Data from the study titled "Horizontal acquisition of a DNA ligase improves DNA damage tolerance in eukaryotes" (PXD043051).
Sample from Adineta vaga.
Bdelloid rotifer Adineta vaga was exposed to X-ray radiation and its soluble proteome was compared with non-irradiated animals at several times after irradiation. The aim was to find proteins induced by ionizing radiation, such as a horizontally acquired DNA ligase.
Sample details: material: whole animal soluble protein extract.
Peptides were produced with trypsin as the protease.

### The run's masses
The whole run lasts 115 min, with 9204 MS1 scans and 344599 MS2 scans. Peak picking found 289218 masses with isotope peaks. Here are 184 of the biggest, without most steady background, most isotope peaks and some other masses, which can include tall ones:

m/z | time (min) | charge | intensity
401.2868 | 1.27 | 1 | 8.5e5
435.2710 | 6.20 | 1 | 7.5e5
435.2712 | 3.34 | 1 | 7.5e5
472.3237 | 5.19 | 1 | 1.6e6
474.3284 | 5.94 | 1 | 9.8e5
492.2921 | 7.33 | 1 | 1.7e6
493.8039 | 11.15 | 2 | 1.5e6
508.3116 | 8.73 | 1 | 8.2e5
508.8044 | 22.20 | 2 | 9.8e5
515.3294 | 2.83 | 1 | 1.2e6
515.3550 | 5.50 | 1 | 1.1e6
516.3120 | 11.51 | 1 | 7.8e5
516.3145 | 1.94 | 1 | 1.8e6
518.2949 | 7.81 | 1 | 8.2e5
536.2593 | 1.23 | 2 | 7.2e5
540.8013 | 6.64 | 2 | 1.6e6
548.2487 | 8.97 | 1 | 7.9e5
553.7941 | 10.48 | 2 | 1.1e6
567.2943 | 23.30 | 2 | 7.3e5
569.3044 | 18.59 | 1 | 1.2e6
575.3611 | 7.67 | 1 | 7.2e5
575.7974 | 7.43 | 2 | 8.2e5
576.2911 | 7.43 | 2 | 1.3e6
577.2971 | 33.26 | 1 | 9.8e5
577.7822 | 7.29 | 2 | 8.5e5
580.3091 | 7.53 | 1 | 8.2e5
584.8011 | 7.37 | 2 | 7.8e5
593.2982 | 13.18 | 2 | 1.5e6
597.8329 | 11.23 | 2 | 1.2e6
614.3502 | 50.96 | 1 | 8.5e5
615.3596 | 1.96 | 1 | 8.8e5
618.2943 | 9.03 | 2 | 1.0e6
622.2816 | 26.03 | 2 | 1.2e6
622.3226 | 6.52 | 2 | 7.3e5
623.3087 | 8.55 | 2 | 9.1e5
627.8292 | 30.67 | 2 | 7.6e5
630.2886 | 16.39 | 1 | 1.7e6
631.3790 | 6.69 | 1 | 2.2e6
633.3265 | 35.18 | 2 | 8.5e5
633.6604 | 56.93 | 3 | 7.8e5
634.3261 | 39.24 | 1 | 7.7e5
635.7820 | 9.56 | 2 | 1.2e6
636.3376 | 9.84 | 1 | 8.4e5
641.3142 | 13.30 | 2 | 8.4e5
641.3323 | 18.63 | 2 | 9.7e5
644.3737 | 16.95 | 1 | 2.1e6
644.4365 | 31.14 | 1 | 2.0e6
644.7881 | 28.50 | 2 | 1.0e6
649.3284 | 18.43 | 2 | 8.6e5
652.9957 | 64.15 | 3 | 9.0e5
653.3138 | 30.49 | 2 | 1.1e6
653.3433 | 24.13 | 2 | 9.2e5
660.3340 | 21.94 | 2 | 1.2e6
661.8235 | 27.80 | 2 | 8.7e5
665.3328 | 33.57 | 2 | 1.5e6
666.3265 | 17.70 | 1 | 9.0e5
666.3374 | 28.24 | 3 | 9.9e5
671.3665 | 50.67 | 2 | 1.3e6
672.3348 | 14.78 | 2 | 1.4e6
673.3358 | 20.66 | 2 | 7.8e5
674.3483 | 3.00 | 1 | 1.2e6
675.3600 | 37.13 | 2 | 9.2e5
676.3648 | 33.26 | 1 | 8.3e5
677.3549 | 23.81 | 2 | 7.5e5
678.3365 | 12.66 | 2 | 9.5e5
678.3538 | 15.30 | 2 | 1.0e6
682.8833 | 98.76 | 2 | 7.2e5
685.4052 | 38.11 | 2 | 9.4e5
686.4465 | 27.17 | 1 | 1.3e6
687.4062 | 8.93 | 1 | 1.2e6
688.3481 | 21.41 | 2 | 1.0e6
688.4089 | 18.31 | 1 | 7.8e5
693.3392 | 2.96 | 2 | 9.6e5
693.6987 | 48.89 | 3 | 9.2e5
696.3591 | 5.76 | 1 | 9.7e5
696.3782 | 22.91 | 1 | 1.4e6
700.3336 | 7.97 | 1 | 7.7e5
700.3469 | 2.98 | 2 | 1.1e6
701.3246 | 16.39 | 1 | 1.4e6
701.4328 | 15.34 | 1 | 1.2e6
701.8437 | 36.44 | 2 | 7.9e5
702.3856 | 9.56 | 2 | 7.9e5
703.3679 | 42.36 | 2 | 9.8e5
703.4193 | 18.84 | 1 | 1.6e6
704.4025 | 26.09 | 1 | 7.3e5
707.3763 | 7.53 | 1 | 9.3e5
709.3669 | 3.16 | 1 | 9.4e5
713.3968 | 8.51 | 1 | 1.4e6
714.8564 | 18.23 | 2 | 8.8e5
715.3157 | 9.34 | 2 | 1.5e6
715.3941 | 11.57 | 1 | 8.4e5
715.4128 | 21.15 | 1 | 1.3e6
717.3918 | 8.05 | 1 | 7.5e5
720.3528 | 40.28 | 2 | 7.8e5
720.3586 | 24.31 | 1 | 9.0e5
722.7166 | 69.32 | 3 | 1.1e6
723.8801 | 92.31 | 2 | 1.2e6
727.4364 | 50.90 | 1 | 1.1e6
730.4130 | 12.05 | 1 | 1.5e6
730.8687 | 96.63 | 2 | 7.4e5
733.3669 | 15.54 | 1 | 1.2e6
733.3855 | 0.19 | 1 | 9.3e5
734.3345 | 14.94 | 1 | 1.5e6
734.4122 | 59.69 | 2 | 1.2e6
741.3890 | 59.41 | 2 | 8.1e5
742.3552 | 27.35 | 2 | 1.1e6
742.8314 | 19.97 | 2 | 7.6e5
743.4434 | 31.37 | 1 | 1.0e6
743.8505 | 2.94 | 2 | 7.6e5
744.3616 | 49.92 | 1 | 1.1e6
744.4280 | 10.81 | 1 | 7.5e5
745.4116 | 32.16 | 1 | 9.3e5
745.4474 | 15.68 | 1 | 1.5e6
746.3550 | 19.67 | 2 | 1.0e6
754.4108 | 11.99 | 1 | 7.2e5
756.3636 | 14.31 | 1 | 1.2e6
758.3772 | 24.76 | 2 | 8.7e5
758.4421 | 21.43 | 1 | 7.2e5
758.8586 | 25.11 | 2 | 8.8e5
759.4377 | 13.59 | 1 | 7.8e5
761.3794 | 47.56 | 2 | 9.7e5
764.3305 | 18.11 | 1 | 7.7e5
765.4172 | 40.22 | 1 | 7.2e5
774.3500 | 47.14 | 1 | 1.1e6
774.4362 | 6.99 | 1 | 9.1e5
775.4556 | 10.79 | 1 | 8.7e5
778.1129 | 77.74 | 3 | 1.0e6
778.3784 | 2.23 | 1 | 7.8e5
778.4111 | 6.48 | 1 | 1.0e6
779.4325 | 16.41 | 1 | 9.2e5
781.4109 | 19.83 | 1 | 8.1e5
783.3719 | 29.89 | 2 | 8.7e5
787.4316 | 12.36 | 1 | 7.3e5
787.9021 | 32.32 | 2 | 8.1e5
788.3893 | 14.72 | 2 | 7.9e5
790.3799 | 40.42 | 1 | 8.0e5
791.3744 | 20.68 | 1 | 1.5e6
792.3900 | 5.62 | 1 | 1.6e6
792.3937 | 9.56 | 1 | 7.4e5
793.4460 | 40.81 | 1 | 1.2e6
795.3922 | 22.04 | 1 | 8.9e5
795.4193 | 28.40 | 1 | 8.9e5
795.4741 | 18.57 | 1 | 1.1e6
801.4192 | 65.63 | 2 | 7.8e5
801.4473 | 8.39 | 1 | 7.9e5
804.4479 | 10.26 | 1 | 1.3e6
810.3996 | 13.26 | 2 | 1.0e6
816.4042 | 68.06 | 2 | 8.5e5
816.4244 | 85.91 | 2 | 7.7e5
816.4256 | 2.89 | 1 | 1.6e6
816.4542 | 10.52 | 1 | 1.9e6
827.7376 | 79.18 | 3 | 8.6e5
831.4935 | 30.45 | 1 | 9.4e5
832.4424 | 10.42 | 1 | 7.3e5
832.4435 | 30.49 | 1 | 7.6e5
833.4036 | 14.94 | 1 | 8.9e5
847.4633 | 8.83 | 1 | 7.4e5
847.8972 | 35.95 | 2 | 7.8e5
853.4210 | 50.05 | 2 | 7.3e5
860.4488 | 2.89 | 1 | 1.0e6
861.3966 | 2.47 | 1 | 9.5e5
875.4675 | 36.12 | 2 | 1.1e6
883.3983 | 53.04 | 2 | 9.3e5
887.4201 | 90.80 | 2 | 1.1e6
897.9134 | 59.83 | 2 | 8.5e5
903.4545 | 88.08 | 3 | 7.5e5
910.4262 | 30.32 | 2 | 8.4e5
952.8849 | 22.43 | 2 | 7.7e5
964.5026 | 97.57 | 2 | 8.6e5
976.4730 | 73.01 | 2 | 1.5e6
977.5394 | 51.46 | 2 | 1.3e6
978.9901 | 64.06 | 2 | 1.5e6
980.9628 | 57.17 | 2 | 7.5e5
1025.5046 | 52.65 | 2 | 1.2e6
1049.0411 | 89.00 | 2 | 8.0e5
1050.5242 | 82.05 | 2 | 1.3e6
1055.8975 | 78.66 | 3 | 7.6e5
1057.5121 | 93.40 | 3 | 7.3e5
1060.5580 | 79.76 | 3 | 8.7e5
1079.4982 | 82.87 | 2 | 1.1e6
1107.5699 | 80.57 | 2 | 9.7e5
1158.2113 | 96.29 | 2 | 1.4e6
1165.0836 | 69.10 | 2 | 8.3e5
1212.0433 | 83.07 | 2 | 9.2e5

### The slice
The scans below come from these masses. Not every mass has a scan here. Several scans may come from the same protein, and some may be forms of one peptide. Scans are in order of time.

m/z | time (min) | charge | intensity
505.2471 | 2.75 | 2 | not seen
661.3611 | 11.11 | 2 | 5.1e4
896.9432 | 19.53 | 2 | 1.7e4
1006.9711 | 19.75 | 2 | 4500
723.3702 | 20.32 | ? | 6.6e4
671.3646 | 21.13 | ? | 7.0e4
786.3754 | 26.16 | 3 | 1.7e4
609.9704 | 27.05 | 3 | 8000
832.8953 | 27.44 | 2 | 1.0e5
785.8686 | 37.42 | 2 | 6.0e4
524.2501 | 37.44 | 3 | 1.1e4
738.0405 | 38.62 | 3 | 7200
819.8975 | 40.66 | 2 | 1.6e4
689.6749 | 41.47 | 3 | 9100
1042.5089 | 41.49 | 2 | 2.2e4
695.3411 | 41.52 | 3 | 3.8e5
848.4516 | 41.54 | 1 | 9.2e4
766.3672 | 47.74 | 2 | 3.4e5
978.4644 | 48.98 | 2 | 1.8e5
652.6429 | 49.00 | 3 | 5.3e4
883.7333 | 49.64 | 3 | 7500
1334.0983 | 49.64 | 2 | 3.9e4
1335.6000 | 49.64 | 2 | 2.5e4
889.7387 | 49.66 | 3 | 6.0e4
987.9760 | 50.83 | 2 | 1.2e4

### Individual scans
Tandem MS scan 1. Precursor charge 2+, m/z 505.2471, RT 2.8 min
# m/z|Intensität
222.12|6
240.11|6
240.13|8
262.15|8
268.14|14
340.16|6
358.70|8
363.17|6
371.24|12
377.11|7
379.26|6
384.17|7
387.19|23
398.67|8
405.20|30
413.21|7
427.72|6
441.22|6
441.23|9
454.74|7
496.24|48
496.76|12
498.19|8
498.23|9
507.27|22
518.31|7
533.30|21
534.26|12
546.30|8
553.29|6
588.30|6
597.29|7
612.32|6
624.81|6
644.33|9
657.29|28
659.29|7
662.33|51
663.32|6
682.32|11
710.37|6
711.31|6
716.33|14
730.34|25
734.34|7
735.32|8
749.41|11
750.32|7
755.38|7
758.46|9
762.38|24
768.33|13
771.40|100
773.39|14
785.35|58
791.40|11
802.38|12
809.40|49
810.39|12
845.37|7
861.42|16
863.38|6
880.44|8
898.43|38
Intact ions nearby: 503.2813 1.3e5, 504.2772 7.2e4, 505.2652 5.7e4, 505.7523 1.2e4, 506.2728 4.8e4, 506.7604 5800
Leading candidate: EAFEKEEK, firm, 99%
From: Myosin heavy chain (EDS130_LOCUS23763, A0A814UHK3, Adineta ricciae)
Peak assignments: y3-18 at 387.19, y3 at 405.20, parent-18^2 at 496.24, y4 at 533.30, int(FEKE) at 534.26, y5-18 at 644.33, y5 at 662.33, b6-18 at 716.33, b6 at 734.34, y6-18 at 791.40, y6 at 809.40, b7-18 at 845.37, b7 at 863.38, y7 at 880.44

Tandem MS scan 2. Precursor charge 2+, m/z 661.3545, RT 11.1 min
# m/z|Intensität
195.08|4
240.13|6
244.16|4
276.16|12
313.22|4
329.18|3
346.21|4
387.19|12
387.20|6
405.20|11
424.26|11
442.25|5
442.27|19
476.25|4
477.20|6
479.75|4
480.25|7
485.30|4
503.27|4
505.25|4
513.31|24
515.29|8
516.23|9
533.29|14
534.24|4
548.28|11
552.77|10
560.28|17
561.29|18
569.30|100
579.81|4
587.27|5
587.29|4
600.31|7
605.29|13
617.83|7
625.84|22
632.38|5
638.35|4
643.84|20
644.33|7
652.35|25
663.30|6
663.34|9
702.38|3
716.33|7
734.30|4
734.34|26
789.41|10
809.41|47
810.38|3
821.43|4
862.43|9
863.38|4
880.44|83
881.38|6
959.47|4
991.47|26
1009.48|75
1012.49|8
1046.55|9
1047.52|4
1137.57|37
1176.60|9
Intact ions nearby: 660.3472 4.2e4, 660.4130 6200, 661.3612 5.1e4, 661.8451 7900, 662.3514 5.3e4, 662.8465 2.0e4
Against scan 1, this peptide measures about 312.21 Da heavier. The peaks in common include scan 1's y3, y4, y6 and y7. Shifted by that mass: that scan's b6 to 1046.55 (b9 here).
Leading candidate: ALKEAFEKEEK, firm, 99%
From: Myosin heavy chain (EDS130_LOCUS23763, A0A814UHK3, Adineta ricciae)
Peak assignments: y2 at 276.16, b3 at 313.22, y3-18 at 387.19, y3 at 405.20, b4-18 at 424.26, b4 at 442.27, int(KEAF) at 476.25, int(EAFE) at 477.20, a5 at 485.30, y8^2 at 505.25, b5 at 513.31, y4-18 at 515.29, int(EKEE) at 516.23, y4 at 533.29, y9-18^2 at 560.28, y9^2 at 569.30, y10^2 at 625.84, y5-18 at 644.33, parent-18^2 at 652.35, b7 at 789.41, y6 at 809.41, y7-18 at 862.43, y7 at 880.44, y8-18 at 991.47, y8 at 1009.48, b9 at 1046.55, y9 at 1137.57

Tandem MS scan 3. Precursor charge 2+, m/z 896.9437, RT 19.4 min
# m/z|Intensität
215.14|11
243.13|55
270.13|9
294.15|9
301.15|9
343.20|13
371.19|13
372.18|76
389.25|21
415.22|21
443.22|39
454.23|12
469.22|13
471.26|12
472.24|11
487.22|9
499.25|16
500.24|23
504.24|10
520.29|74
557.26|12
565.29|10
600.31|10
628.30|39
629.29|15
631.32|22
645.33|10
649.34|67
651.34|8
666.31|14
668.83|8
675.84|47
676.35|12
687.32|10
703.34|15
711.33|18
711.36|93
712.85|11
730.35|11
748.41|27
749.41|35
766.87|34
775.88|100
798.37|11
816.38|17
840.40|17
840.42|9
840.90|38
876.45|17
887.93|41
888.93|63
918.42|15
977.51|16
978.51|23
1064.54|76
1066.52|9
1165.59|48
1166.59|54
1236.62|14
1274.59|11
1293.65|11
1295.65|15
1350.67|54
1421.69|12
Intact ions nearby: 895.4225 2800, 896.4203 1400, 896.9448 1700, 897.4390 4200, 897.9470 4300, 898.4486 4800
Leading candidate: LEEAGGATSTQVEMNKK, firm, 99%
From: Myosin heavy chain (EDS130_LOCUS23763, A0A814UHK3, Adineta ricciae)
Peak assignments: a2 at 215.14, b2 at 243.13, b3 at 372.18, y3 at 389.25, b4 at 443.22, a5 at 472.24, b5 at 500.24, y4 at 520.29, b6 at 557.26, b7 at 628.30, y5-18 at 631.32, y5 at 649.34, y13^2 at 675.84, b8-18 at 711.33, y14^2 at 711.36, y6 at 748.41, y15-18^2 at 766.87, y15^2 at 775.88, b9-18 at 798.37, b9 at 816.38, y16^2 at 840.40, y7 at 876.45, parent-18^2 at 887.93, y8 at 977.51, y9 at 1064.54, y10 at 1165.59, y10 isotope at 1166.59, y11 at 1236.62, y12 at 1293.65, y13 at 1350.67, y14 at 1421.69

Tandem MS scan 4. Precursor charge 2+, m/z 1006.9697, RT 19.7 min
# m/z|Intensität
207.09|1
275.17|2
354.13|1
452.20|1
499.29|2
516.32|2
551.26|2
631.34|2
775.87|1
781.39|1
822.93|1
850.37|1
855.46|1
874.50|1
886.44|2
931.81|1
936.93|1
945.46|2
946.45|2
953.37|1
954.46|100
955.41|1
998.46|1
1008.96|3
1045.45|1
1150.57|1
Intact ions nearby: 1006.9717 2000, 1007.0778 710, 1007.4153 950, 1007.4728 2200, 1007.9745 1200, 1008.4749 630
Leading candidate: HQDAVSEM[Carbamidomethyl]GEQIDQLQK, speculative, 15% or HQDAVSE[Carbamidomethyl]MGEQIDQLQK, speculative, 15% or HQDAVSEMGE[Carbamidomethyl]QIDQLQK, speculative, 10%
The doubt is over which residue is modified.
From: Myosin heavy chain (EDS130_LOCUS23763, A0A814UHK3, Adineta ricciae), if the peptide is right
Peak assignments for the leading candidate: y2 at 275.17, b4 at 452.20, y4-17 at 499.29, y4 at 516.32, b5 at 551.26, y5 at 631.34, y13^2 at 781.39, y7-17 at 855.46, b8 at 955.41, parent-17^2 at 998.46

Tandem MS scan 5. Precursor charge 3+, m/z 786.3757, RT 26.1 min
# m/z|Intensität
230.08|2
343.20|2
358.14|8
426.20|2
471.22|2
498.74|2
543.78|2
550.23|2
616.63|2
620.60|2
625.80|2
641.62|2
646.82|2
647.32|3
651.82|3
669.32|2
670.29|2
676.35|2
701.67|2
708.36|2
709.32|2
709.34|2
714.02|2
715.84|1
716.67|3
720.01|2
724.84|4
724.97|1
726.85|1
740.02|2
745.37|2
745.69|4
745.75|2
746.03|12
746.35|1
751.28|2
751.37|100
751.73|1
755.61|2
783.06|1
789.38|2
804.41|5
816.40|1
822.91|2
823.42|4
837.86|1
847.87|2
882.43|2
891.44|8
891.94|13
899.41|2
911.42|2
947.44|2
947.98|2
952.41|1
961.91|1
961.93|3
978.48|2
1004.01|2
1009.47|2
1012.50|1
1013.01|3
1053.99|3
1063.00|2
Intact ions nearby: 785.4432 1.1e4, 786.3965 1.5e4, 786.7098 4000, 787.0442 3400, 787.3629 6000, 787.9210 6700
Leading candidate: DNQIHTLQDEMARQDETIAK via the M+1 peak, speculative, 35% or DNQIHTLQDEMARQ[Deamidated]DETIAK, speculative, 20% or DNQIHTLQ[Deamidated]DEMARQDETIAK, speculative, 15%
Either deamidation, or the instrument picked a heavier isotope.
From: Myosin heavy chain (EDS130_LOCUS23763, A0A814UHK3, Adineta ricciae), if the peptide is right
Peak assignments for the leading candidate: b2 at 230.08, b3 at 358.14, b4 at 471.22, y6 at 676.35, b6 at 709.32, y7 at 804.41

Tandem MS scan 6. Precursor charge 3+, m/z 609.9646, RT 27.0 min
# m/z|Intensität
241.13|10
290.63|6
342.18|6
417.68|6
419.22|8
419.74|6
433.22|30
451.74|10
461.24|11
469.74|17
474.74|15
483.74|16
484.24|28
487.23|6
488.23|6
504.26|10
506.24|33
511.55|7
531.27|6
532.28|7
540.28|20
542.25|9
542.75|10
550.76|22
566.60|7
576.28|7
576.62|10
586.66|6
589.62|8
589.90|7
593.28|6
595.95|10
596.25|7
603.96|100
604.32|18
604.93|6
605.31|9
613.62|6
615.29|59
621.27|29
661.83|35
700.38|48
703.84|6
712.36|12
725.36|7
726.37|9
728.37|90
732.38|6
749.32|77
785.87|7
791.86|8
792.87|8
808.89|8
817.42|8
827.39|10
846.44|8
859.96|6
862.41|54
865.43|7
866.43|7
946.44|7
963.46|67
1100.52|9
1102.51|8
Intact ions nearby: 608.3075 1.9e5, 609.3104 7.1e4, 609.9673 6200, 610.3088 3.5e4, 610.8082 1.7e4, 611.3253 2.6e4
Leading candidate: TRDNQIHTLQDEMAR, firm, 99%
From: Myosin heavy chain (EDS130_LOCUS23763, A0A814UHK3, Adineta ricciae)
Peak assignments: b2-17 at 241.13, b7^2 at 433.22, b8-18^2 at 474.74, b8^2 at 483.74, b4 at 487.23, y4-18 at 488.23, y4 at 506.24, b9-18^2 at 531.27, b9^2 at 540.28, y9-17^2 at 542.25, y9^2 at 550.76, parent-18^3 at 603.96, b10^2 at 604.32, b5 at 615.29, y5 at 621.27, b11^2 at 661.83, a6 at 700.38, b6 at 728.37, y6 at 749.32, y13^2 at 785.87, b13^2 at 791.86, b14^2 at 827.39, y7 at 862.41, b7 at 865.43, y8-17 at 946.44, y8 at 963.46, y9 at 1100.52

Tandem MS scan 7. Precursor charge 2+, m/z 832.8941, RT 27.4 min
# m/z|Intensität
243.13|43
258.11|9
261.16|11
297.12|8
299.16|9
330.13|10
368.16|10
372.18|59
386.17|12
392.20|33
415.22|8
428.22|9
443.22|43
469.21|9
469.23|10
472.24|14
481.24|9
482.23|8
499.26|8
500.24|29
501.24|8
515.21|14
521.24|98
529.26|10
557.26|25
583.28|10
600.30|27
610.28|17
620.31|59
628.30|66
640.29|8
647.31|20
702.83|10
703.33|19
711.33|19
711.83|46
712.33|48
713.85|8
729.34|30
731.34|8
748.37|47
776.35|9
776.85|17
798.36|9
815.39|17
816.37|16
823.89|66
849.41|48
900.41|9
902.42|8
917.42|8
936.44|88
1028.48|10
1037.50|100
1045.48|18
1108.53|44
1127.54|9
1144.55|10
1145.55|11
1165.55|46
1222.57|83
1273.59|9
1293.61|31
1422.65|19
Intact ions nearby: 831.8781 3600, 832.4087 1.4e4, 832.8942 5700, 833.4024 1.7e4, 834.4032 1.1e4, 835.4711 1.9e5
Compared with scan 3, this peptide measures about 128.10 Da lighter. Shared peaks include scan 3's b2, b3, b4, b5, b6, b7 and b9. Moved by the same mass: scan 3's y3 to 261.16 (y2 here), y4 to 392.20 (y3 here), y5 to 521.24 (y4 here), y6 to 620.31 (y5 here), y7 to 748.37 (y6 here).
Leading candidate: LEEAGGATSTQVEMNK, firm, 99%
From: Myosin heavy chain (EDS130_LOCUS23763, A0A814UHK3, Adineta ricciae)
Peak assignments: b2 at 243.13, int(EAG) at 258.11, y2 at 261.16, int(EEA) at 330.13, b3 at 372.18, y3 at 392.20, a4 at 415.22, b4 at 443.22, a5 at 472.24, b5-18 at 482.23, b5 at 500.24, y4 at 521.24, a6 at 529.26, b6 at 557.26, y11^2 at 583.28, a7 at 600.30, b7-18 at 610.28, y5 at 620.31, b7 at 628.30, y13^2 at 647.31, y14-18^2 at 702.83, y14-17^2 at 703.33, b8-18 at 711.33, y14^2 at 711.83, y14^2 isotope at 712.33, b8 at 729.34, y6-17 at 731.34, y6 at 748.37, y15^2 at 776.35, b9-18 at 798.36, b9 at 816.37, parent-18^2 at 823.89, y7 at 849.41, b10 at 917.42, y8 at 936.44, y9 at 1037.50, b11 at 1045.48, y10 at 1108.53, b12-17 at 1127.54, b12 at 1144.55, b12 isotope at 1145.55, y11 at 1165.55, y12 at 1222.57, b13 at 1273.59, y13 at 1293.61, y14 at 1422.65

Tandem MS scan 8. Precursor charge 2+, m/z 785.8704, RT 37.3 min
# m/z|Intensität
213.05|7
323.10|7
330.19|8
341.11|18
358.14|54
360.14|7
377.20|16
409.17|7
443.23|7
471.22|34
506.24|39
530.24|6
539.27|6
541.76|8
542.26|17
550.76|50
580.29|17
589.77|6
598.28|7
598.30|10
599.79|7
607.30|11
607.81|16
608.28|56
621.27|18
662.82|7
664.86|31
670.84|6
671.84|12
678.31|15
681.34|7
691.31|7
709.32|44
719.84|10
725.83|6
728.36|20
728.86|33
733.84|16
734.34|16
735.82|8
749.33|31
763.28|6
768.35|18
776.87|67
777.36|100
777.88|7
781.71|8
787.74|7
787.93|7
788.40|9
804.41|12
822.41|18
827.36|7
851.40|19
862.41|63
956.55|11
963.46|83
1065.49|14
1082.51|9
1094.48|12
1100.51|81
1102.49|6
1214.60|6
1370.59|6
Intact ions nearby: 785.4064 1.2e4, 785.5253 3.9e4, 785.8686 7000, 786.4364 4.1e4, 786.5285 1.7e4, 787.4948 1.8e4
Compared with scan 6, the neutral mass is about 257.15 Da lighter. Shared peaks include scan 6's y4, y5, y6, y7, y8, y9 and y9^2. Shifted by that mass: that scan's b5 to 358.14 (b3 here), b6 to 471.22 (b4 here), b7 to 608.28 (b5 here).
Leading candidate: DNQIHTLQDEMAR, firm, 99%
From: Myosin heavy chain (EDS130_LOCUS23763, A0A814UHK3, Adineta ricciae)
Peak assignments: b2-17 at 213.05, b3-17 at 341.11, b3 at 358.14, y3 at 377.20, a4 at 443.23, b4 at 471.22, y4 at 506.24, y9-18^2 at 541.76, y9-17^2 at 542.26, y9^2 at 550.76, a5 at 580.29, y10-18^2 at 598.30, y10^2 at 607.30, b5 at 608.28, y5 at 621.27, y11-17^2 at 662.82, a6 at 681.34, b6-18 at 691.31, b6 at 709.32, y12-17^2 at 719.84, y12^2 at 728.36, y12^2 isotope at 728.86, y6 at 749.33, parent-18^2 at 776.87, parent-17^2 at 777.36, b7-18 at 804.41, b7 at 822.41, y7 at 862.41, y8 at 963.46, b9 at 1065.49, y9-18 at 1082.51, y9 at 1100.51

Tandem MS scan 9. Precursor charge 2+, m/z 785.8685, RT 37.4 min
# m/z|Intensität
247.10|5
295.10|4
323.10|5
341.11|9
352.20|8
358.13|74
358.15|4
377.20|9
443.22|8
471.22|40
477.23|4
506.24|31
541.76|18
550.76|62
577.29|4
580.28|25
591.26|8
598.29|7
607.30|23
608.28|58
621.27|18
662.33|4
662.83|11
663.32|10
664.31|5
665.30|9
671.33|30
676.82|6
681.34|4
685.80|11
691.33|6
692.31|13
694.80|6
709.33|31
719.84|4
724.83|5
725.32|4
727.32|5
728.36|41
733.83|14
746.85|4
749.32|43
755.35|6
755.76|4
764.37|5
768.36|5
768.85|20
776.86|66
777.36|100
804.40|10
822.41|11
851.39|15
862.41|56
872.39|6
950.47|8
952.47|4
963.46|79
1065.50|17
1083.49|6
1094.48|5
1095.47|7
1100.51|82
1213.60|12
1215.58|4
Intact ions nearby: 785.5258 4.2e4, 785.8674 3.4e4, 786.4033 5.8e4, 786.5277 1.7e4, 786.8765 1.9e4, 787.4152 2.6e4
The same precursor as scan 8 and at about the same time. The peaks in common include scan 8's y5, y6, y7, y8, y9, y9^2, y10^2 and y12^2.
Leading candidate: DNQIHTLQDEMAR, firm, 99%
From: Myosin heavy chain (EDS130_LOCUS23763, A0A814UHK3, Adineta ricciae)
Peak assignments: b3-17 at 341.11, int(IHT) at 352.20, b3 at 358.13, y3 at 377.20, a4 at 443.22, b4 at 471.22, y4 at 506.24, y9-18^2 at 541.76, y9^2 at 550.76, a5 at 580.28, b5-17 at 591.26, y10-18^2 at 598.29, y10^2 at 607.30, b5 at 608.28, y5 at 621.27, y11-18^2 at 662.33, y11-17^2 at 662.83, y11^2 at 671.33, b6-18 at 691.33, b6 at 709.33, y12-17^2 at 719.84, y12^2 at 728.36, y6 at 749.32, parent-18^2 at 776.86, parent-17^2 at 777.36, b7-18 at 804.40, b7 at 822.41, y7 at 862.41, b8 at 950.47, y8 at 963.46, b9 at 1065.50, y9-17 at 1083.49, y9 at 1100.51, y10 at 1213.60

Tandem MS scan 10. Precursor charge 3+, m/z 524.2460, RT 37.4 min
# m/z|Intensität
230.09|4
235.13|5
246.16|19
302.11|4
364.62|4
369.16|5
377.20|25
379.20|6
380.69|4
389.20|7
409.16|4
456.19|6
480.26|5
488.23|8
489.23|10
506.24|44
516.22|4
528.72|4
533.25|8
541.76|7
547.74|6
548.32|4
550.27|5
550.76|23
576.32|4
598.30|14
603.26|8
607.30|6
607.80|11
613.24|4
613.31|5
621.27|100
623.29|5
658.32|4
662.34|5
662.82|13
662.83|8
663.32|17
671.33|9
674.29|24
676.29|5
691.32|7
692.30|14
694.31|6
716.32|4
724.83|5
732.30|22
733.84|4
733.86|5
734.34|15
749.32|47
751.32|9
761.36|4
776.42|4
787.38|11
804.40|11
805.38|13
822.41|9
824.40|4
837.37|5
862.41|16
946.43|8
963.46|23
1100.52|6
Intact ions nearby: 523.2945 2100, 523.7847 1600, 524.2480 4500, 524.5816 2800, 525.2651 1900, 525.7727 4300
Same neutral mass as scan 9, in a different charge state and at about the same time. The peaks in common include that scan's y5, y6, y7, y8, y9, y9^2, y10^2 and y11^2.
Leading candidate: DNQIHTLQDEMAR, firm, 99%
From: Myosin heavy chain (EDS130_LOCUS23763, A0A814UHK3, Adineta ricciae)
Peak assignments: y2 at 246.16, y3 at 377.20, int(QIHT) at 480.26, y4-18 at 488.23, y4 at 506.24, y9-18^2 at 541.76, y9^2 at 550.76, y10-18^2 at 598.30, y10^2 at 607.30, y5 at 621.27, y11-17^2 at 662.82, y11-17^2 isotope at 663.32, y11^2 at 671.33, b6-18 at 691.32, b6-17 at 692.30, y6-17 at 732.30, y6 at 749.32, b7-18 at 804.40, b7-17 at 805.38, b7 at 822.41, y7 at 862.41, y8-17 at 946.43, y8 at 963.46, y9 at 1100.52

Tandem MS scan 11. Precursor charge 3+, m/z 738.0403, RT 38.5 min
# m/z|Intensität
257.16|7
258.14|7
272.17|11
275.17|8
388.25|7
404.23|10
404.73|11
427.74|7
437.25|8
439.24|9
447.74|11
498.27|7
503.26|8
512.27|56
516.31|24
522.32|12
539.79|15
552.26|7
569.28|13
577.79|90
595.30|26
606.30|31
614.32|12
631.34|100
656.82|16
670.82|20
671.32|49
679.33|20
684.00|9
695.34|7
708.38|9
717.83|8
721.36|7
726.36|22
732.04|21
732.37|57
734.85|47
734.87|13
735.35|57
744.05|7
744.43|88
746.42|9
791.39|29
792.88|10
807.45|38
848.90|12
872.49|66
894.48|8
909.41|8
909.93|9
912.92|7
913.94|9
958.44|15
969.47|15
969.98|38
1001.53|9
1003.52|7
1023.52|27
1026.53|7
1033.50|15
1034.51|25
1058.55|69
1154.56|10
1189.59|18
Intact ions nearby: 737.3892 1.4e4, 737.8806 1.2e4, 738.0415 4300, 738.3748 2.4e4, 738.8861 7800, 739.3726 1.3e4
Leading candidate: KKHQDAVSEMGEQIDQLQK, firm, 99%
From: Myosin heavy chain (EDS130_LOCUS23763, A0A814UHK3, Adineta ricciae)
Peak assignments: y2-18 at 257.16, y2-17 at 258.14, y2 at 275.17, y3 at 388.25, b7^2 at 404.23, y7-18^2 at 427.74, b8^2 at 447.74, b9-18^2 at 503.26, b9^2 at 512.27, y4 at 516.31, b4 at 522.32, b10-17^2 at 569.28, b10^2 at 577.79, y10^2 at 595.30, b11^2 at 606.30, y5-17 at 614.32, y5 at 631.34, b12^2 at 670.82, b6 at 708.38, parent-18^3 at 732.04, parent-17^3 at 732.37, b13^2 at 734.85, b13^2 isotope at 735.35, y6 at 744.43, b14^2 at 791.39, b7 at 807.45, b15^2 at 848.90, y7 at 872.49, b8 at 894.48, y16^2 at 909.93, b16^2 at 912.92, b17^2 at 969.47, y8 at 1001.53, b9 at 1023.52, b18^2 at 1033.50, y9 at 1058.55, b10 at 1154.56, y10 at 1189.59

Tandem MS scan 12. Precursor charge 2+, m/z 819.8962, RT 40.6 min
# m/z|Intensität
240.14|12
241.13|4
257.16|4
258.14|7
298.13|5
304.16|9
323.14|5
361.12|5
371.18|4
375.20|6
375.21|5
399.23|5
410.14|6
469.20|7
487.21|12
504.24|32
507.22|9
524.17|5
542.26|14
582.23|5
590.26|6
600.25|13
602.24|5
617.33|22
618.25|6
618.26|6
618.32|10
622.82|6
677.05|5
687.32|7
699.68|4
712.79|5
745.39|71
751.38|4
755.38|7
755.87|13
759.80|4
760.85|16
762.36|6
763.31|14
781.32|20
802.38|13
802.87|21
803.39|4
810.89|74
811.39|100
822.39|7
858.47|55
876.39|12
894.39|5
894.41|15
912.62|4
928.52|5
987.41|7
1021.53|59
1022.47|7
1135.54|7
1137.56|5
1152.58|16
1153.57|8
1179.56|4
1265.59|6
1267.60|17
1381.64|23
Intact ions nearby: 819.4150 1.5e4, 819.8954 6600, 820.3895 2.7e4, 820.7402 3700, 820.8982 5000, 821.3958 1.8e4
Leading candidate: EKNDMYLQLEAER, firm, 99%
From: Myosin heavy chain (EDS130_LOCUS23763, A0A814UHK3, Adineta ricciae)
Peak assignments: b2-18 at 240.14, b2 at 258.14, y2 at 304.16, int(NDM) at 361.12, y3 at 375.20, int(DMY) at 410.14, b4-18 at 469.20, b4 at 487.21, y4 at 504.24, a5 at 590.26, b5-18 at 600.25, y5 at 617.33, b5 at 618.25, y6 at 745.39, y12^2 at 755.38, b6-18 at 763.31, b6 at 781.32, parent-18^2 at 810.89, parent-17^2 at 811.39, y7 at 858.47, b7-18 at 876.39, b7 at 894.41, y8 at 1021.53, b8 at 1022.47, b9 at 1135.54, y9 at 1152.58, y10 at 1267.60, y11 at 1381.64

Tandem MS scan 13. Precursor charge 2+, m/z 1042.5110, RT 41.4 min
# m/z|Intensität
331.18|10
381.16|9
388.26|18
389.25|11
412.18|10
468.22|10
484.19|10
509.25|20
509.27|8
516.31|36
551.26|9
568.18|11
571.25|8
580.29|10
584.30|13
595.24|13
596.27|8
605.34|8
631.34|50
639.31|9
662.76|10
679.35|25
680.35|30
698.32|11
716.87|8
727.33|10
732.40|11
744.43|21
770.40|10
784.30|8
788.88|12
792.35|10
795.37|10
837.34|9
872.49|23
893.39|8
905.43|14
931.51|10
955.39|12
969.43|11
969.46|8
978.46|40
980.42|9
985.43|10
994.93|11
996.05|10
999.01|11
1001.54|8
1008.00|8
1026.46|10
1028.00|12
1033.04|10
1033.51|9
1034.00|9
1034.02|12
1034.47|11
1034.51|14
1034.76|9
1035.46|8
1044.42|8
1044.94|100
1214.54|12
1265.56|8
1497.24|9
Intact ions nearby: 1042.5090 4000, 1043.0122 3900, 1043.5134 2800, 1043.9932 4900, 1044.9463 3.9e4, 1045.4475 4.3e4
Relative to scan 11, the neutral mass is about 128.09 Da lighter. Shared peaks include scan 11's y3, y4, y5, y6, y7 and y8. Moved by the same mass, divided by the ion's charge: scan 11's b6 to 580.29 (b5 here), b7 to 679.35 (b6 here), b10 to 1026.46 (b9 here), b14^2 to 727.33 (b13^2 here), b17^2 to 905.43 (b16^2 here).
Leading candidate: KHQDAVSEMGEQIDQLQK, firm, 99%
From: Myosin heavy chain (EDS130_LOCUS23763, A0A814UHK3, Adineta ricciae)
Peak assignments: int(HQD) at 381.16, y3 at 388.26, b4 at 509.25, y4 at 516.31, b5 at 580.29, y5 at 631.34, b6 at 679.35, b13^2 at 727.33, y6 at 744.43, y7 at 872.49, b16^2 at 905.43, b17^2 at 969.46, y17^2 at 978.46, y8 at 1001.54, b9 at 1026.46, parent-18^2 at 1033.51, parent-17^2 at 1034.00, parent-18^2 isotope at 1034.02

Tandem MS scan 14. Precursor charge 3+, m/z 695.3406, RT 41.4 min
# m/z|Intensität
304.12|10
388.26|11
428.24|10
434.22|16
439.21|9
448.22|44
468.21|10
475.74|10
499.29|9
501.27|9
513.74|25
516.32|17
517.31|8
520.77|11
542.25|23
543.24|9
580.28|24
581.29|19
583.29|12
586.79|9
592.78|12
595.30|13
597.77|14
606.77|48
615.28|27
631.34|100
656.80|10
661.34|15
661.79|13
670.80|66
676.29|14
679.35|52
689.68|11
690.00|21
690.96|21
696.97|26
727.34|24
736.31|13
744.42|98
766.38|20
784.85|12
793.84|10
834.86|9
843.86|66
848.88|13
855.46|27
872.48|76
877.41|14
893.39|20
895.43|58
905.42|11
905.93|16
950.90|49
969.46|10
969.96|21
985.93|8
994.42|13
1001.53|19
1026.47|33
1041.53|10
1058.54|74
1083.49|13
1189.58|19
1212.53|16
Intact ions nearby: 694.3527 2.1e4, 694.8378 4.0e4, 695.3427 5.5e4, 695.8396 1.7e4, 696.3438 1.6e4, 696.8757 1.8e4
Same neutral mass as scan 13, in a different charge state and at about the same time. Shared peaks include scan 13's b16^2, b17^2, y3, y4, y5, y6, y7 and y8.
Leading candidate: KHQDAVSEMGEQIDQLQK, firm, 99%
From: Myosin heavy chain (EDS130_LOCUS23763, A0A814UHK3, Adineta ricciae)
Peak assignments: y3 at 388.26, b8-18^2 at 439.21, b8^2 at 448.22, y4-17 at 499.29, y8^2 at 501.27, b9^2 at 513.74, y4 at 516.32, y9-18^2 at 520.77, b10^2 at 542.25, b5 at 580.28, y10-17^2 at 586.79, y10^2 at 595.30, b11-18^2 at 597.77, b11^2 at 606.77, y5 at 631.34, b6-18 at 661.34, b12-18^2 at 661.79, b12^2 at 670.80, b6 at 679.35, parent-17^3 at 689.68, b13^2 at 727.34, y6 at 744.42, b7 at 766.38, b14^2 at 784.85, b15^2 at 848.88, y7-17 at 855.46, y7 at 872.48, b8-18 at 877.41, b8 at 895.43, b16^2 at 905.42, b16^2 isotope at 905.93, b17^2 at 969.46, y17-17^2 at 969.96, y8 at 1001.53, b9 at 1026.47, y9-17 at 1041.53, y9 at 1058.54, b10 at 1083.49, y10 at 1189.58, b11 at 1212.53

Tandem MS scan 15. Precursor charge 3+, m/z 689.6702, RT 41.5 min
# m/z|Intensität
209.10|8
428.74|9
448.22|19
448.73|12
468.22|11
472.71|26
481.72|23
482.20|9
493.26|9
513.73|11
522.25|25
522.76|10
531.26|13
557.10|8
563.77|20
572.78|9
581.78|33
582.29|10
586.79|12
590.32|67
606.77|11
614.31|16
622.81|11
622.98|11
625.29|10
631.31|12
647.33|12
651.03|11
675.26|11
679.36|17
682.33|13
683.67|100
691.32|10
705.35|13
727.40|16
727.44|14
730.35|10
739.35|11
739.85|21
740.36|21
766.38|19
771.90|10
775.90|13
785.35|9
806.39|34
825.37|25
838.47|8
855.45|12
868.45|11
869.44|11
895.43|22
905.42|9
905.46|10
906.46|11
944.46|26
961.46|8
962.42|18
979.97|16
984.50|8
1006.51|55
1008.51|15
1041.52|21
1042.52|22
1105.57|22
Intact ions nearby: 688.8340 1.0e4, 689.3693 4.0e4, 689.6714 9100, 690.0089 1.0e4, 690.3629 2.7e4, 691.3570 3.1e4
Against scan 14, this peptide measures about 17.01 Da lighter. The peaks in common include scan 14's b6, b7, b8, b8^2, b9^2, b11^2 and b16^2. Shifted by that mass, divided by the ion's charge: scan 14's y6 to 727.40, y8 to 984.50, y9 to 1041.52, y10^2 to 586.79.
Leading candidate: KHQDAVSEMGEQIDQLQ[Ammonia-loss]K, fair, 65% or KHQDAVSEMGEQIDQ[Ammonia-loss]LQK, speculative, 10%
The doubt is over which residue is modified.
From: Myosin heavy chain (EDS130_LOCUS23763, A0A814UHK3, Adineta ricciae), if the peptide is right
Peak assignments for the leading candidate: b8^2 at 448.22, b9^2 at 513.73, y10^2 at 586.79, b11^2 at 606.77, y5 at 614.31, b6 at 679.36, parent-18^3 at 683.67, y6 at 727.40, b7 at 766.38, y7 at 855.45, b8 at 895.43, b16^2 at 905.42, y8 at 984.50, y9 at 1041.52, y9 isotope at 1042.52

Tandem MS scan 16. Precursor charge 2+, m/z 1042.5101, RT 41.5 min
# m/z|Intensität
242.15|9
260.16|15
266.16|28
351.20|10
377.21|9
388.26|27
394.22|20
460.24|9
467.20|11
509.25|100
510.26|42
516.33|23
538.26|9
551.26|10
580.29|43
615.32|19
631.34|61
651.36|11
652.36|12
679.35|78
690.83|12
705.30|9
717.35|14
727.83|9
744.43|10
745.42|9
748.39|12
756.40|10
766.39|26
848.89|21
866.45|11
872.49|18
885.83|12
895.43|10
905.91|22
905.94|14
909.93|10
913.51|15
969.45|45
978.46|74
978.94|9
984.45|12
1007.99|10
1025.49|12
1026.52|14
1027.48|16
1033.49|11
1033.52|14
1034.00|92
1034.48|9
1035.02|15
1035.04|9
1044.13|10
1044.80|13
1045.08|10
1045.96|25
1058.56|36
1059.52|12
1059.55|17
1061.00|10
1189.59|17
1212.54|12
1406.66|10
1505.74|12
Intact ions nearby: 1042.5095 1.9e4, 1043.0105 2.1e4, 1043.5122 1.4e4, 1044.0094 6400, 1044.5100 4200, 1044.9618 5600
The same precursor as scan 13 and at about the same time. Shared peaks include that scan's b5, b6, b17^2, y3, y5, y6, y7 and y17^2.
Leading candidate: KHQDAVSEMGEQIDQLQK, firm, 99%
From: Myosin heavy chain (EDS130_LOCUS23763, A0A814UHK3, Adineta ricciae)
Peak assignments: int(QI) at 242.15, b2 at 266.16, y3 at 388.26, b3 at 394.22, b4 at 509.25, b5 at 580.29, y5 at 631.34, a6 at 651.36, b6 at 679.35, y6 at 744.43, b7 at 766.39, b15^2 at 848.89, y7 at 872.49, b8 at 895.43, y16^2 at 909.93, b17^2 at 969.45, y17^2 at 978.46, parent-18^2 at 1033.49, parent-17^2 at 1034.00, y9 at 1058.56, y10 at 1189.59, b11 at 1212.54

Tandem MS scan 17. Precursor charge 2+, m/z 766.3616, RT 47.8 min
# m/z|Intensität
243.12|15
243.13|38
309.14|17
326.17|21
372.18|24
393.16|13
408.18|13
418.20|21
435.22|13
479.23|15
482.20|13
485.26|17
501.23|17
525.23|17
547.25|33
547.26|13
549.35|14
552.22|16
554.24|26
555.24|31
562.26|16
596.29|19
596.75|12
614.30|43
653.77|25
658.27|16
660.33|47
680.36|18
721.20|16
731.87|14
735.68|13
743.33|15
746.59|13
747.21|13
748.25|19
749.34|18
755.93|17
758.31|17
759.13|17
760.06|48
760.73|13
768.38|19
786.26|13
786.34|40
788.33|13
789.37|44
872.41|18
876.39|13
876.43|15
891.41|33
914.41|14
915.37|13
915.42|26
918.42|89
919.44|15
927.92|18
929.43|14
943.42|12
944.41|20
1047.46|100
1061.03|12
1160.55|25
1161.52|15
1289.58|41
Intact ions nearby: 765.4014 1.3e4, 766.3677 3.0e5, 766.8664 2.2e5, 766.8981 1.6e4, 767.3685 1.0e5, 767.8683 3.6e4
Leading candidate: IEELEEELENER, firm, 99%
From: Myosin heavy chain (EDS130_LOCUS23763, A0A814UHK3, Adineta ricciae)
Peak assignments: b2 at 243.13, b3 at 372.18, y3 at 418.20, b4 at 485.26, y4 at 547.25, b5-18 at 596.29, b5 at 614.30, y5 at 660.33, b6 at 743.33, y6 at 789.37, y7 at 918.42, y8 at 1047.46, y9 at 1160.55, y10 at 1289.58

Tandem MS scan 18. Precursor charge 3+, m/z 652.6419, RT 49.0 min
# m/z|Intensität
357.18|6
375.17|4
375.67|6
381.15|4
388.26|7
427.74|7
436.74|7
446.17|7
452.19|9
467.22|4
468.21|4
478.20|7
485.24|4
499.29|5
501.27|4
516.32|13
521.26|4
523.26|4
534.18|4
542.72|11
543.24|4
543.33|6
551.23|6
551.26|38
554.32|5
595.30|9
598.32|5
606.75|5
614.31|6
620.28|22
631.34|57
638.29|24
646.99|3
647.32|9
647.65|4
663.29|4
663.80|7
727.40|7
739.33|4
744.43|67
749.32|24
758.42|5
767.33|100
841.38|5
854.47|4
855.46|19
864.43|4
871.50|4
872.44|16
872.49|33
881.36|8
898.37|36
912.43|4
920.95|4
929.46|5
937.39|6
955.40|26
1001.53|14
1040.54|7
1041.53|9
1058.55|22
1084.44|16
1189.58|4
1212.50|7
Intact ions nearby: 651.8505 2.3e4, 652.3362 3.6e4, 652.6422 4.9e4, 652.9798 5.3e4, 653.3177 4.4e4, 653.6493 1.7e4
Relative to scan 14, the neutral mass is about 128.10 Da lighter. Shared peaks include scan 14's y5, y6, y7, y8, y8^2, y9, y10 and y10^2. Moved by the same mass: that scan's b5 to 452.19 (b4 here), b6 to 551.26 (b5 here), b7 to 638.29 (b6 here), b8 to 767.33 (b7 here), b9 to 898.37 (b8 here).
Leading candidate: HQDAVSEMGEQIDQLQK, firm, 99%
From: Myosin heavy chain (EDS130_LOCUS23763, A0A814UHK3, Adineta ricciae)
Peak assignments: int(QID) at 357.18, b7-18^2 at 375.17, b3 at 381.15, y3 at 388.26, y7-18^2 at 427.74, y7^2 at 436.74, int(MGEQ) at 446.17, b4 at 452.19, b9^2 at 478.20, int(QIDQ) at 485.24, y4-17 at 499.29, y8^2 at 501.27, y4 at 516.32, y9-17^2 at 521.26, a5 at 523.26, b10^2 at 542.72, b5 at 551.26, y10^2 at 595.30, b11^2 at 606.75, y5-17 at 614.31, b6-18 at 620.28, y5 at 631.34, b6 at 638.29, b12^2 at 663.29, y6-17 at 727.40, a7 at 739.33, y6 at 744.43, b7-18 at 749.32, b7 at 767.33, b15^2 at 841.38, y7-18 at 854.47, y7-17 at 855.46, y7 at 872.49, b8-17 at 881.36, b8 at 898.37, b9-18 at 937.39, b9 at 955.40, y8 at 1001.53, y9-18 at 1040.54, y9-17 at 1041.53, y9 at 1058.55, b10 at 1084.44, y10 at 1189.58, b11 at 1212.50

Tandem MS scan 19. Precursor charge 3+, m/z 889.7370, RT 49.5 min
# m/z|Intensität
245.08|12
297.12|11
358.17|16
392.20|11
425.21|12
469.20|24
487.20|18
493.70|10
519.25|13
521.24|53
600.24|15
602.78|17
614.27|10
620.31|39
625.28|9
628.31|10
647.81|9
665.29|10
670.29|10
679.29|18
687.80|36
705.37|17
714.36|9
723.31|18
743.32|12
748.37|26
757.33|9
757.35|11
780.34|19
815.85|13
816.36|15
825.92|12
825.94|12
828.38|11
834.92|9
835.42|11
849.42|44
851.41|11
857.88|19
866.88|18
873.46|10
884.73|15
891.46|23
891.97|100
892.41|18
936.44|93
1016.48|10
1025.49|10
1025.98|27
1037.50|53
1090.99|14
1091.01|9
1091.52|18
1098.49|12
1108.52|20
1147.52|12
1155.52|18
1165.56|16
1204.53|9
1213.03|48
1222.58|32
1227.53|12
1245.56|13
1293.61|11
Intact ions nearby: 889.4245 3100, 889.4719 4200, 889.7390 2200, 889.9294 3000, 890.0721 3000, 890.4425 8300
Against scan 7, the neutral mass is about 1002.42 Da heavier. Shared peaks include scan 7's y6, y7, y8, y9, y10, y11, y12 and y13. Shifted by that mass, divided by the ion's charge: scan 7's b2 to 1245.56 (b10 here), y14^2 to 1213.03 (y22^2 here).
Leading candidate: EIDEMNDRLEEAGGATSTQVEMNK, firm, 99%
From: Myosin heavy chain (EDS130_LOCUS23763, A0A814UHK3, Adineta ricciae)
Peak assignments: int(DE) at 245.08, b3 at 358.17, y3 at 392.20, y7^2 at 425.21, b4-18 at 469.20, b4 at 487.20, b8-17^2 at 493.70, y9^2 at 519.25, y4 at 521.24, b5-18 at 600.24, y12-18^2 at 602.78, b10-18^2 at 614.27, y5 at 620.31, b11-17^2 at 679.29, b11^2 at 687.80, b12^2 at 723.31, b13-17^2 at 743.32, y6 at 748.37, b14^2 at 780.34, b15^2 at 815.85, y7 at 849.42, b16-17^2 at 857.88, y8 at 936.44, y19-18^2 at 1016.48, y19^2 at 1025.49, y9 at 1037.50, y20^2 at 1091.01, y10-17 at 1091.52, b9-18 at 1098.49, y10 at 1108.52, y21^2 at 1155.52, y11 at 1165.56, y22-17^2 at 1204.53, y22^2 at 1213.03, y12 at 1222.58, b10-18 at 1227.53, b10 at 1245.56, y13 at 1293.61

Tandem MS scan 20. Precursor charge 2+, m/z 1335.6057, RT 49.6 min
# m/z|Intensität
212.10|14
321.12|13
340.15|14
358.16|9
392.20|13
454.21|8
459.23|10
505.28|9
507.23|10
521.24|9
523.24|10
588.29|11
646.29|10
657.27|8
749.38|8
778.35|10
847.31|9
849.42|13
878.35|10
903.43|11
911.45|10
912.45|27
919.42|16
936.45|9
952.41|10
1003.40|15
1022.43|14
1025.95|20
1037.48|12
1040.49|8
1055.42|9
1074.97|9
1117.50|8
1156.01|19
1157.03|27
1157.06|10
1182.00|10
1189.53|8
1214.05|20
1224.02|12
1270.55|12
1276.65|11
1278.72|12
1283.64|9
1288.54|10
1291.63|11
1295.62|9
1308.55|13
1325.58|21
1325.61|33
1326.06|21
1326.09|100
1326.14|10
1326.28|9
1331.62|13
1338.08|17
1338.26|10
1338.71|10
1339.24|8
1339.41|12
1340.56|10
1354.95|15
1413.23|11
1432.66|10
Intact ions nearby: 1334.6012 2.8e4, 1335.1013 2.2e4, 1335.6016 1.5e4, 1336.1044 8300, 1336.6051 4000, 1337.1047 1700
Leading candidate: EIDEMNDRLEEAGGATSTQVEMNK via the M+3 peak, good, 85%
From: Myosin heavy chain (EDS130_LOCUS23763, A0A814UHK3, Adineta ricciae)
Peak assignments: b3-18 at 340.15, b3 at 358.16, y3 at 392.20, y4 at 521.24, b7 at 847.31, y7 at 849.42, y8-17 at 919.42, y8 at 936.45, b8 at 1003.40, y9 at 1037.48, parent-17^2 at 1325.58, parent-17^2 isotope at 1326.09

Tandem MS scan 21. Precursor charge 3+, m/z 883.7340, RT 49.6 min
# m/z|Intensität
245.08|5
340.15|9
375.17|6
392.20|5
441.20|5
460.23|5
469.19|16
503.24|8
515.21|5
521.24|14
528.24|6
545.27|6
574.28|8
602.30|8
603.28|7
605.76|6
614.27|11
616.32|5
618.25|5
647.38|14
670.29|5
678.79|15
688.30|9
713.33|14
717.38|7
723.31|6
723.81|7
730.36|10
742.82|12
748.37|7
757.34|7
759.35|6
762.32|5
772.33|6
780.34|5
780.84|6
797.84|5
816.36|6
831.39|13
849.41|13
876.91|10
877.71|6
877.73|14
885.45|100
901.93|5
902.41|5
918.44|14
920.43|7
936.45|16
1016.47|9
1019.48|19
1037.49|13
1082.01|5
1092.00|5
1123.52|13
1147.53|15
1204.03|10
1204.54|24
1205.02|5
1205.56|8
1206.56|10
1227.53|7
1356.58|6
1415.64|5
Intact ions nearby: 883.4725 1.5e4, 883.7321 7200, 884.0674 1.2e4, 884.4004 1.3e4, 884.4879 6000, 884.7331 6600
Relative to scan 19, the neutral mass is about 18.01 Da lighter. Shared peaks include that scan's y3, y4, y6, y7, y8 and y9. Shifted by that mass, divided by the ion's charge: that scan's b10 to 1227.53, b11^2 to 678.79, y19^2 to 1016.47, y20^2 to 1082.01, y22^2 to 1204.03.
Leading candidate: EIDEMNDRLE[Dehydrated]EAGGATSTQVEMNK, tentative, 55% or EIDEMND[Dehydrated]RLEEAGGATSTQVEMNK, speculative, 15% or EIDEMNDRLEE[Dehydrated]AGGATSTQVEMNK, speculative, 5%
The doubt is over which residue is modified.
From: Myosin heavy chain (EDS130_LOCUS23763, A0A814UHK3, Adineta ricciae), if the peptide is right
Peak assignments for the leading candidate: int(DE) at 245.08, b3-18 at 340.15, y3-17 at 375.17, y3 at 392.20, b4-18 at 469.19, y4-18 at 503.24, y4 at 521.24, y11-18^2 at 574.28, y5-18 at 602.30, y5-17 at 603.28, b10-17^2 at 605.76, b10^2 at 614.27, b5 at 618.25, b11-17^2 at 670.29, b11^2 at 678.79, y6-18 at 730.36, b13^2 at 742.82, y6 at 748.37, b14-18^2 at 762.32, b15-18^2 at 797.84, y7-18 at 831.39, y7 at 849.41, parent-18^3 at 877.73, y17^2 at 901.93, y8-18 at 918.44, y8 at 936.45, y19^2 at 1016.47, y9-18 at 1019.48, y9 at 1037.49, y20^2 at 1082.01, y11-18 at 1147.53, y22^2 at 1204.03, y22^2 isotope at 1204.54, y12-17 at 1205.56, b10 at 1227.53, b11 at 1356.58

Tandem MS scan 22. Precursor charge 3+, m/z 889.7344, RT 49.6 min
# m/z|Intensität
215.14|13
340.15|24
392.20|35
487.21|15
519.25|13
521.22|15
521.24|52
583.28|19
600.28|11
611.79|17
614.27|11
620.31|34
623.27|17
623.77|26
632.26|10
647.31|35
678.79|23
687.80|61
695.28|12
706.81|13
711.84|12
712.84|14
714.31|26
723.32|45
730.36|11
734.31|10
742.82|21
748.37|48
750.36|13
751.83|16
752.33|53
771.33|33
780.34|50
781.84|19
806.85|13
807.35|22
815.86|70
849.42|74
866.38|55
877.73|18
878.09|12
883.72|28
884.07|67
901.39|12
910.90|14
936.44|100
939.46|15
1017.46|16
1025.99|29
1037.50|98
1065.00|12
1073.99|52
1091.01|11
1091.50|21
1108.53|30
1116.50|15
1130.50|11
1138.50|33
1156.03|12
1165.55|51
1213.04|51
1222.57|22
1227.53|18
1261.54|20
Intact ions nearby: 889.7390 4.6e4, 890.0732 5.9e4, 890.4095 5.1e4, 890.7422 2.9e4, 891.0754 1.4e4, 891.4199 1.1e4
The same precursor as scan 19 and at about the same time. The peaks in common include scan 19's y8, y9, y9^2, y10, y11, y12, y20^2 and y22^2.
Leading candidate: EIDEMNDRLEEAGGATSTQVEMNK, firm, 99%
From: Myosin heavy chain (EDS130_LOCUS23763, A0A814UHK3, Adineta ricciae)
Peak assignments: a2 at 215.14, b3-18 at 340.15, y3 at 392.20, b4 at 487.21, y9^2 at 519.25, y4 at 521.24, y11^2 at 583.28, y12^2 at 611.79, b10-18^2 at 614.27, y5 at 620.31, b10^2 at 623.27, b10^2 isotope at 623.77, y13^2 at 647.31, b11-18^2 at 678.79, b11^2 at 687.80, y14^2 at 711.84, b12-18^2 at 714.31, b12^2 at 723.32, y6-18 at 730.36, b13-18^2 at 742.82, y6 at 748.37, b13^2 at 751.83, b14-18^2 at 771.33, b14^2 at 780.34, b15-18^2 at 806.85, b15-17^2 at 807.35, b15^2 at 815.86, y7 at 849.42, b16^2 at 866.38, parent-18^3 at 883.72, parent-17^3 at 884.07, b17-17^2 at 901.39, y8 at 936.44, y9 at 1037.50, b20-18^2 at 1065.00, b20^2 at 1073.99, y20^2 at 1091.01, y10-17 at 1091.50, y10 at 1108.53, b9 at 1116.50, b21^2 at 1138.50, y11 at 1165.55, y22^2 at 1213.04, y12 at 1222.57, b10-18 at 1227.53

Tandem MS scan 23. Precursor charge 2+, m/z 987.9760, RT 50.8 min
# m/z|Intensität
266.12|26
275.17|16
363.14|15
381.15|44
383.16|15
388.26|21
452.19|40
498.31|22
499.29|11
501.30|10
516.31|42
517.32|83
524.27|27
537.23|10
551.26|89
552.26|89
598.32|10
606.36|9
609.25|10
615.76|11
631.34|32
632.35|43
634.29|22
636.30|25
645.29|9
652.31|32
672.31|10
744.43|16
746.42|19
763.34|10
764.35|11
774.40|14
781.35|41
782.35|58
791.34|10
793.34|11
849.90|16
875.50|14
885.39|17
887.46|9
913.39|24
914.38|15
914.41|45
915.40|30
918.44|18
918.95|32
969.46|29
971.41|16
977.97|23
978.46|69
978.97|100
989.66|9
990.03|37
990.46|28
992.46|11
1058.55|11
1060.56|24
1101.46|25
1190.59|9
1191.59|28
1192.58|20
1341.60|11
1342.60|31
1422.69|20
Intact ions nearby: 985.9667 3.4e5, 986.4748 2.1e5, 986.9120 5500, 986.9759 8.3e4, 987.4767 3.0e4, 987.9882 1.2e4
Leading candidate: HQDAVSEM[Oxidation]GEQIDQLQK via the M+3 peak, good, 90%
From: Myosin heavy chain (EDS130_LOCUS23763, A0A814UHK3, Adineta ricciae)
Peak assignments: b2 at 266.12, y2 at 275.17, b3-18 at 363.14, b3 at 381.15, y3 at 388.26, b4 at 452.19, y4-18 at 498.31, y4-17 at 499.29, y4 at 516.31, y4 isotope at 517.32, b5 at 551.26, b5 isotope at 552.26, y5 at 631.34, y5 isotope at 632.35, y6 at 744.43, b8 at 914.38, y9 at 1058.55

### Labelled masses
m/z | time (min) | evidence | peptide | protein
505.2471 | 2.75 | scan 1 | EAFEKEEK | Myosin heavy chain (A0A814UHK3)
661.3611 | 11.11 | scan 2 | ALKEAFEKEEK | Myosin heavy chain (A0A814UHK3)
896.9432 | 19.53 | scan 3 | LEEAGGATSTQVEMNKK | Myosin heavy chain (A0A814UHK3)
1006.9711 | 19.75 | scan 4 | HQDAVSEM[Carbamidomethyl]GEQIDQLQK (only a guess) | Myosin heavy chain (A0A814UHK3), if the peptide is right
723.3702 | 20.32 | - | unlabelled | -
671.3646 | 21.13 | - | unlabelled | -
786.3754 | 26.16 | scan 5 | DNQIHTLQDEMARQDETIAK via the M+1 peak (only a guess) | Myosin heavy chain (A0A814UHK3), if the peptide is right
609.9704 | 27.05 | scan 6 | TRDNQIHTLQDEMAR | Myosin heavy chain (A0A814UHK3)
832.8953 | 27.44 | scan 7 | LEEAGGATSTQVEMNK | Myosin heavy chain (A0A814UHK3)
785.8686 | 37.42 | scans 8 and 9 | DNQIHTLQDEMAR | Myosin heavy chain (A0A814UHK3)
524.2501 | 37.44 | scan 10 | DNQIHTLQDEMAR | Myosin heavy chain (A0A814UHK3)
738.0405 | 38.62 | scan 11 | KKHQDAVSEMGEQIDQLQK | Myosin heavy chain (A0A814UHK3)
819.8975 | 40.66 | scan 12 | EKNDMYLQLEAER | Myosin heavy chain (A0A814UHK3)
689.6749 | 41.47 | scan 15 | KHQDAVSEMGEQIDQLQ[Ammonia-loss]K (uncertain) | Myosin heavy chain (A0A814UHK3), if the peptide is right
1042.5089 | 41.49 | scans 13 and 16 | KHQDAVSEMGEQIDQLQK | Myosin heavy chain (A0A814UHK3)
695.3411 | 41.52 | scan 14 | KHQDAVSEMGEQIDQLQK | Myosin heavy chain (A0A814UHK3)
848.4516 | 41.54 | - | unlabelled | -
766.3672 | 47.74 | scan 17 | IEELEEELENER | Myosin heavy chain (A0A814UHK3)
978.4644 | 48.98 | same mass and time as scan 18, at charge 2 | HQDAVSEMGEQIDQLQK | Myosin heavy chain (A0A814UHK3)
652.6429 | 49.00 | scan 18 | HQDAVSEMGEQIDQLQK | Myosin heavy chain (A0A814UHK3)
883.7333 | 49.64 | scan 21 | EIDEMNDRLE[Dehydrated]EAGGATSTQVEMNK (uncertain) | Myosin heavy chain (A0A814UHK3), if the peptide is right
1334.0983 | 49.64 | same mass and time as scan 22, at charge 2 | EIDEMNDRLEEAGGATSTQVEMNK | Myosin heavy chain (A0A814UHK3)
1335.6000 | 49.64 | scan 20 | EIDEMNDRLEEAGGATSTQVEMNK via the M+3 peak | Myosin heavy chain (A0A814UHK3)
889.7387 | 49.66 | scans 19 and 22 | EIDEMNDRLEEAGGATSTQVEMNK | Myosin heavy chain (A0A814UHK3)
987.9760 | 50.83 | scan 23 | HQDAVSEM[Oxidation]GEQIDQLQK via the M+3 peak | Myosin heavy chain (A0A814UHK3)

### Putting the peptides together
- Scans 1, 2, 3, 6, 7, 8, 9, 10, 11, 12, 13, 14, 16, 17, 18, 19, 20, 22 and 23: 12 peptides of Myosin heavy chain (EDS130_LOCUS23763, A0A814UHK3, Adineta ricciae). These scans cover residues 893-903, 918-930, 1005-1019, 1150-1161, 1177-1201 and 1229-1247 of its 1994 residues. Scans 4, 5, 15 and 21 may belong here too.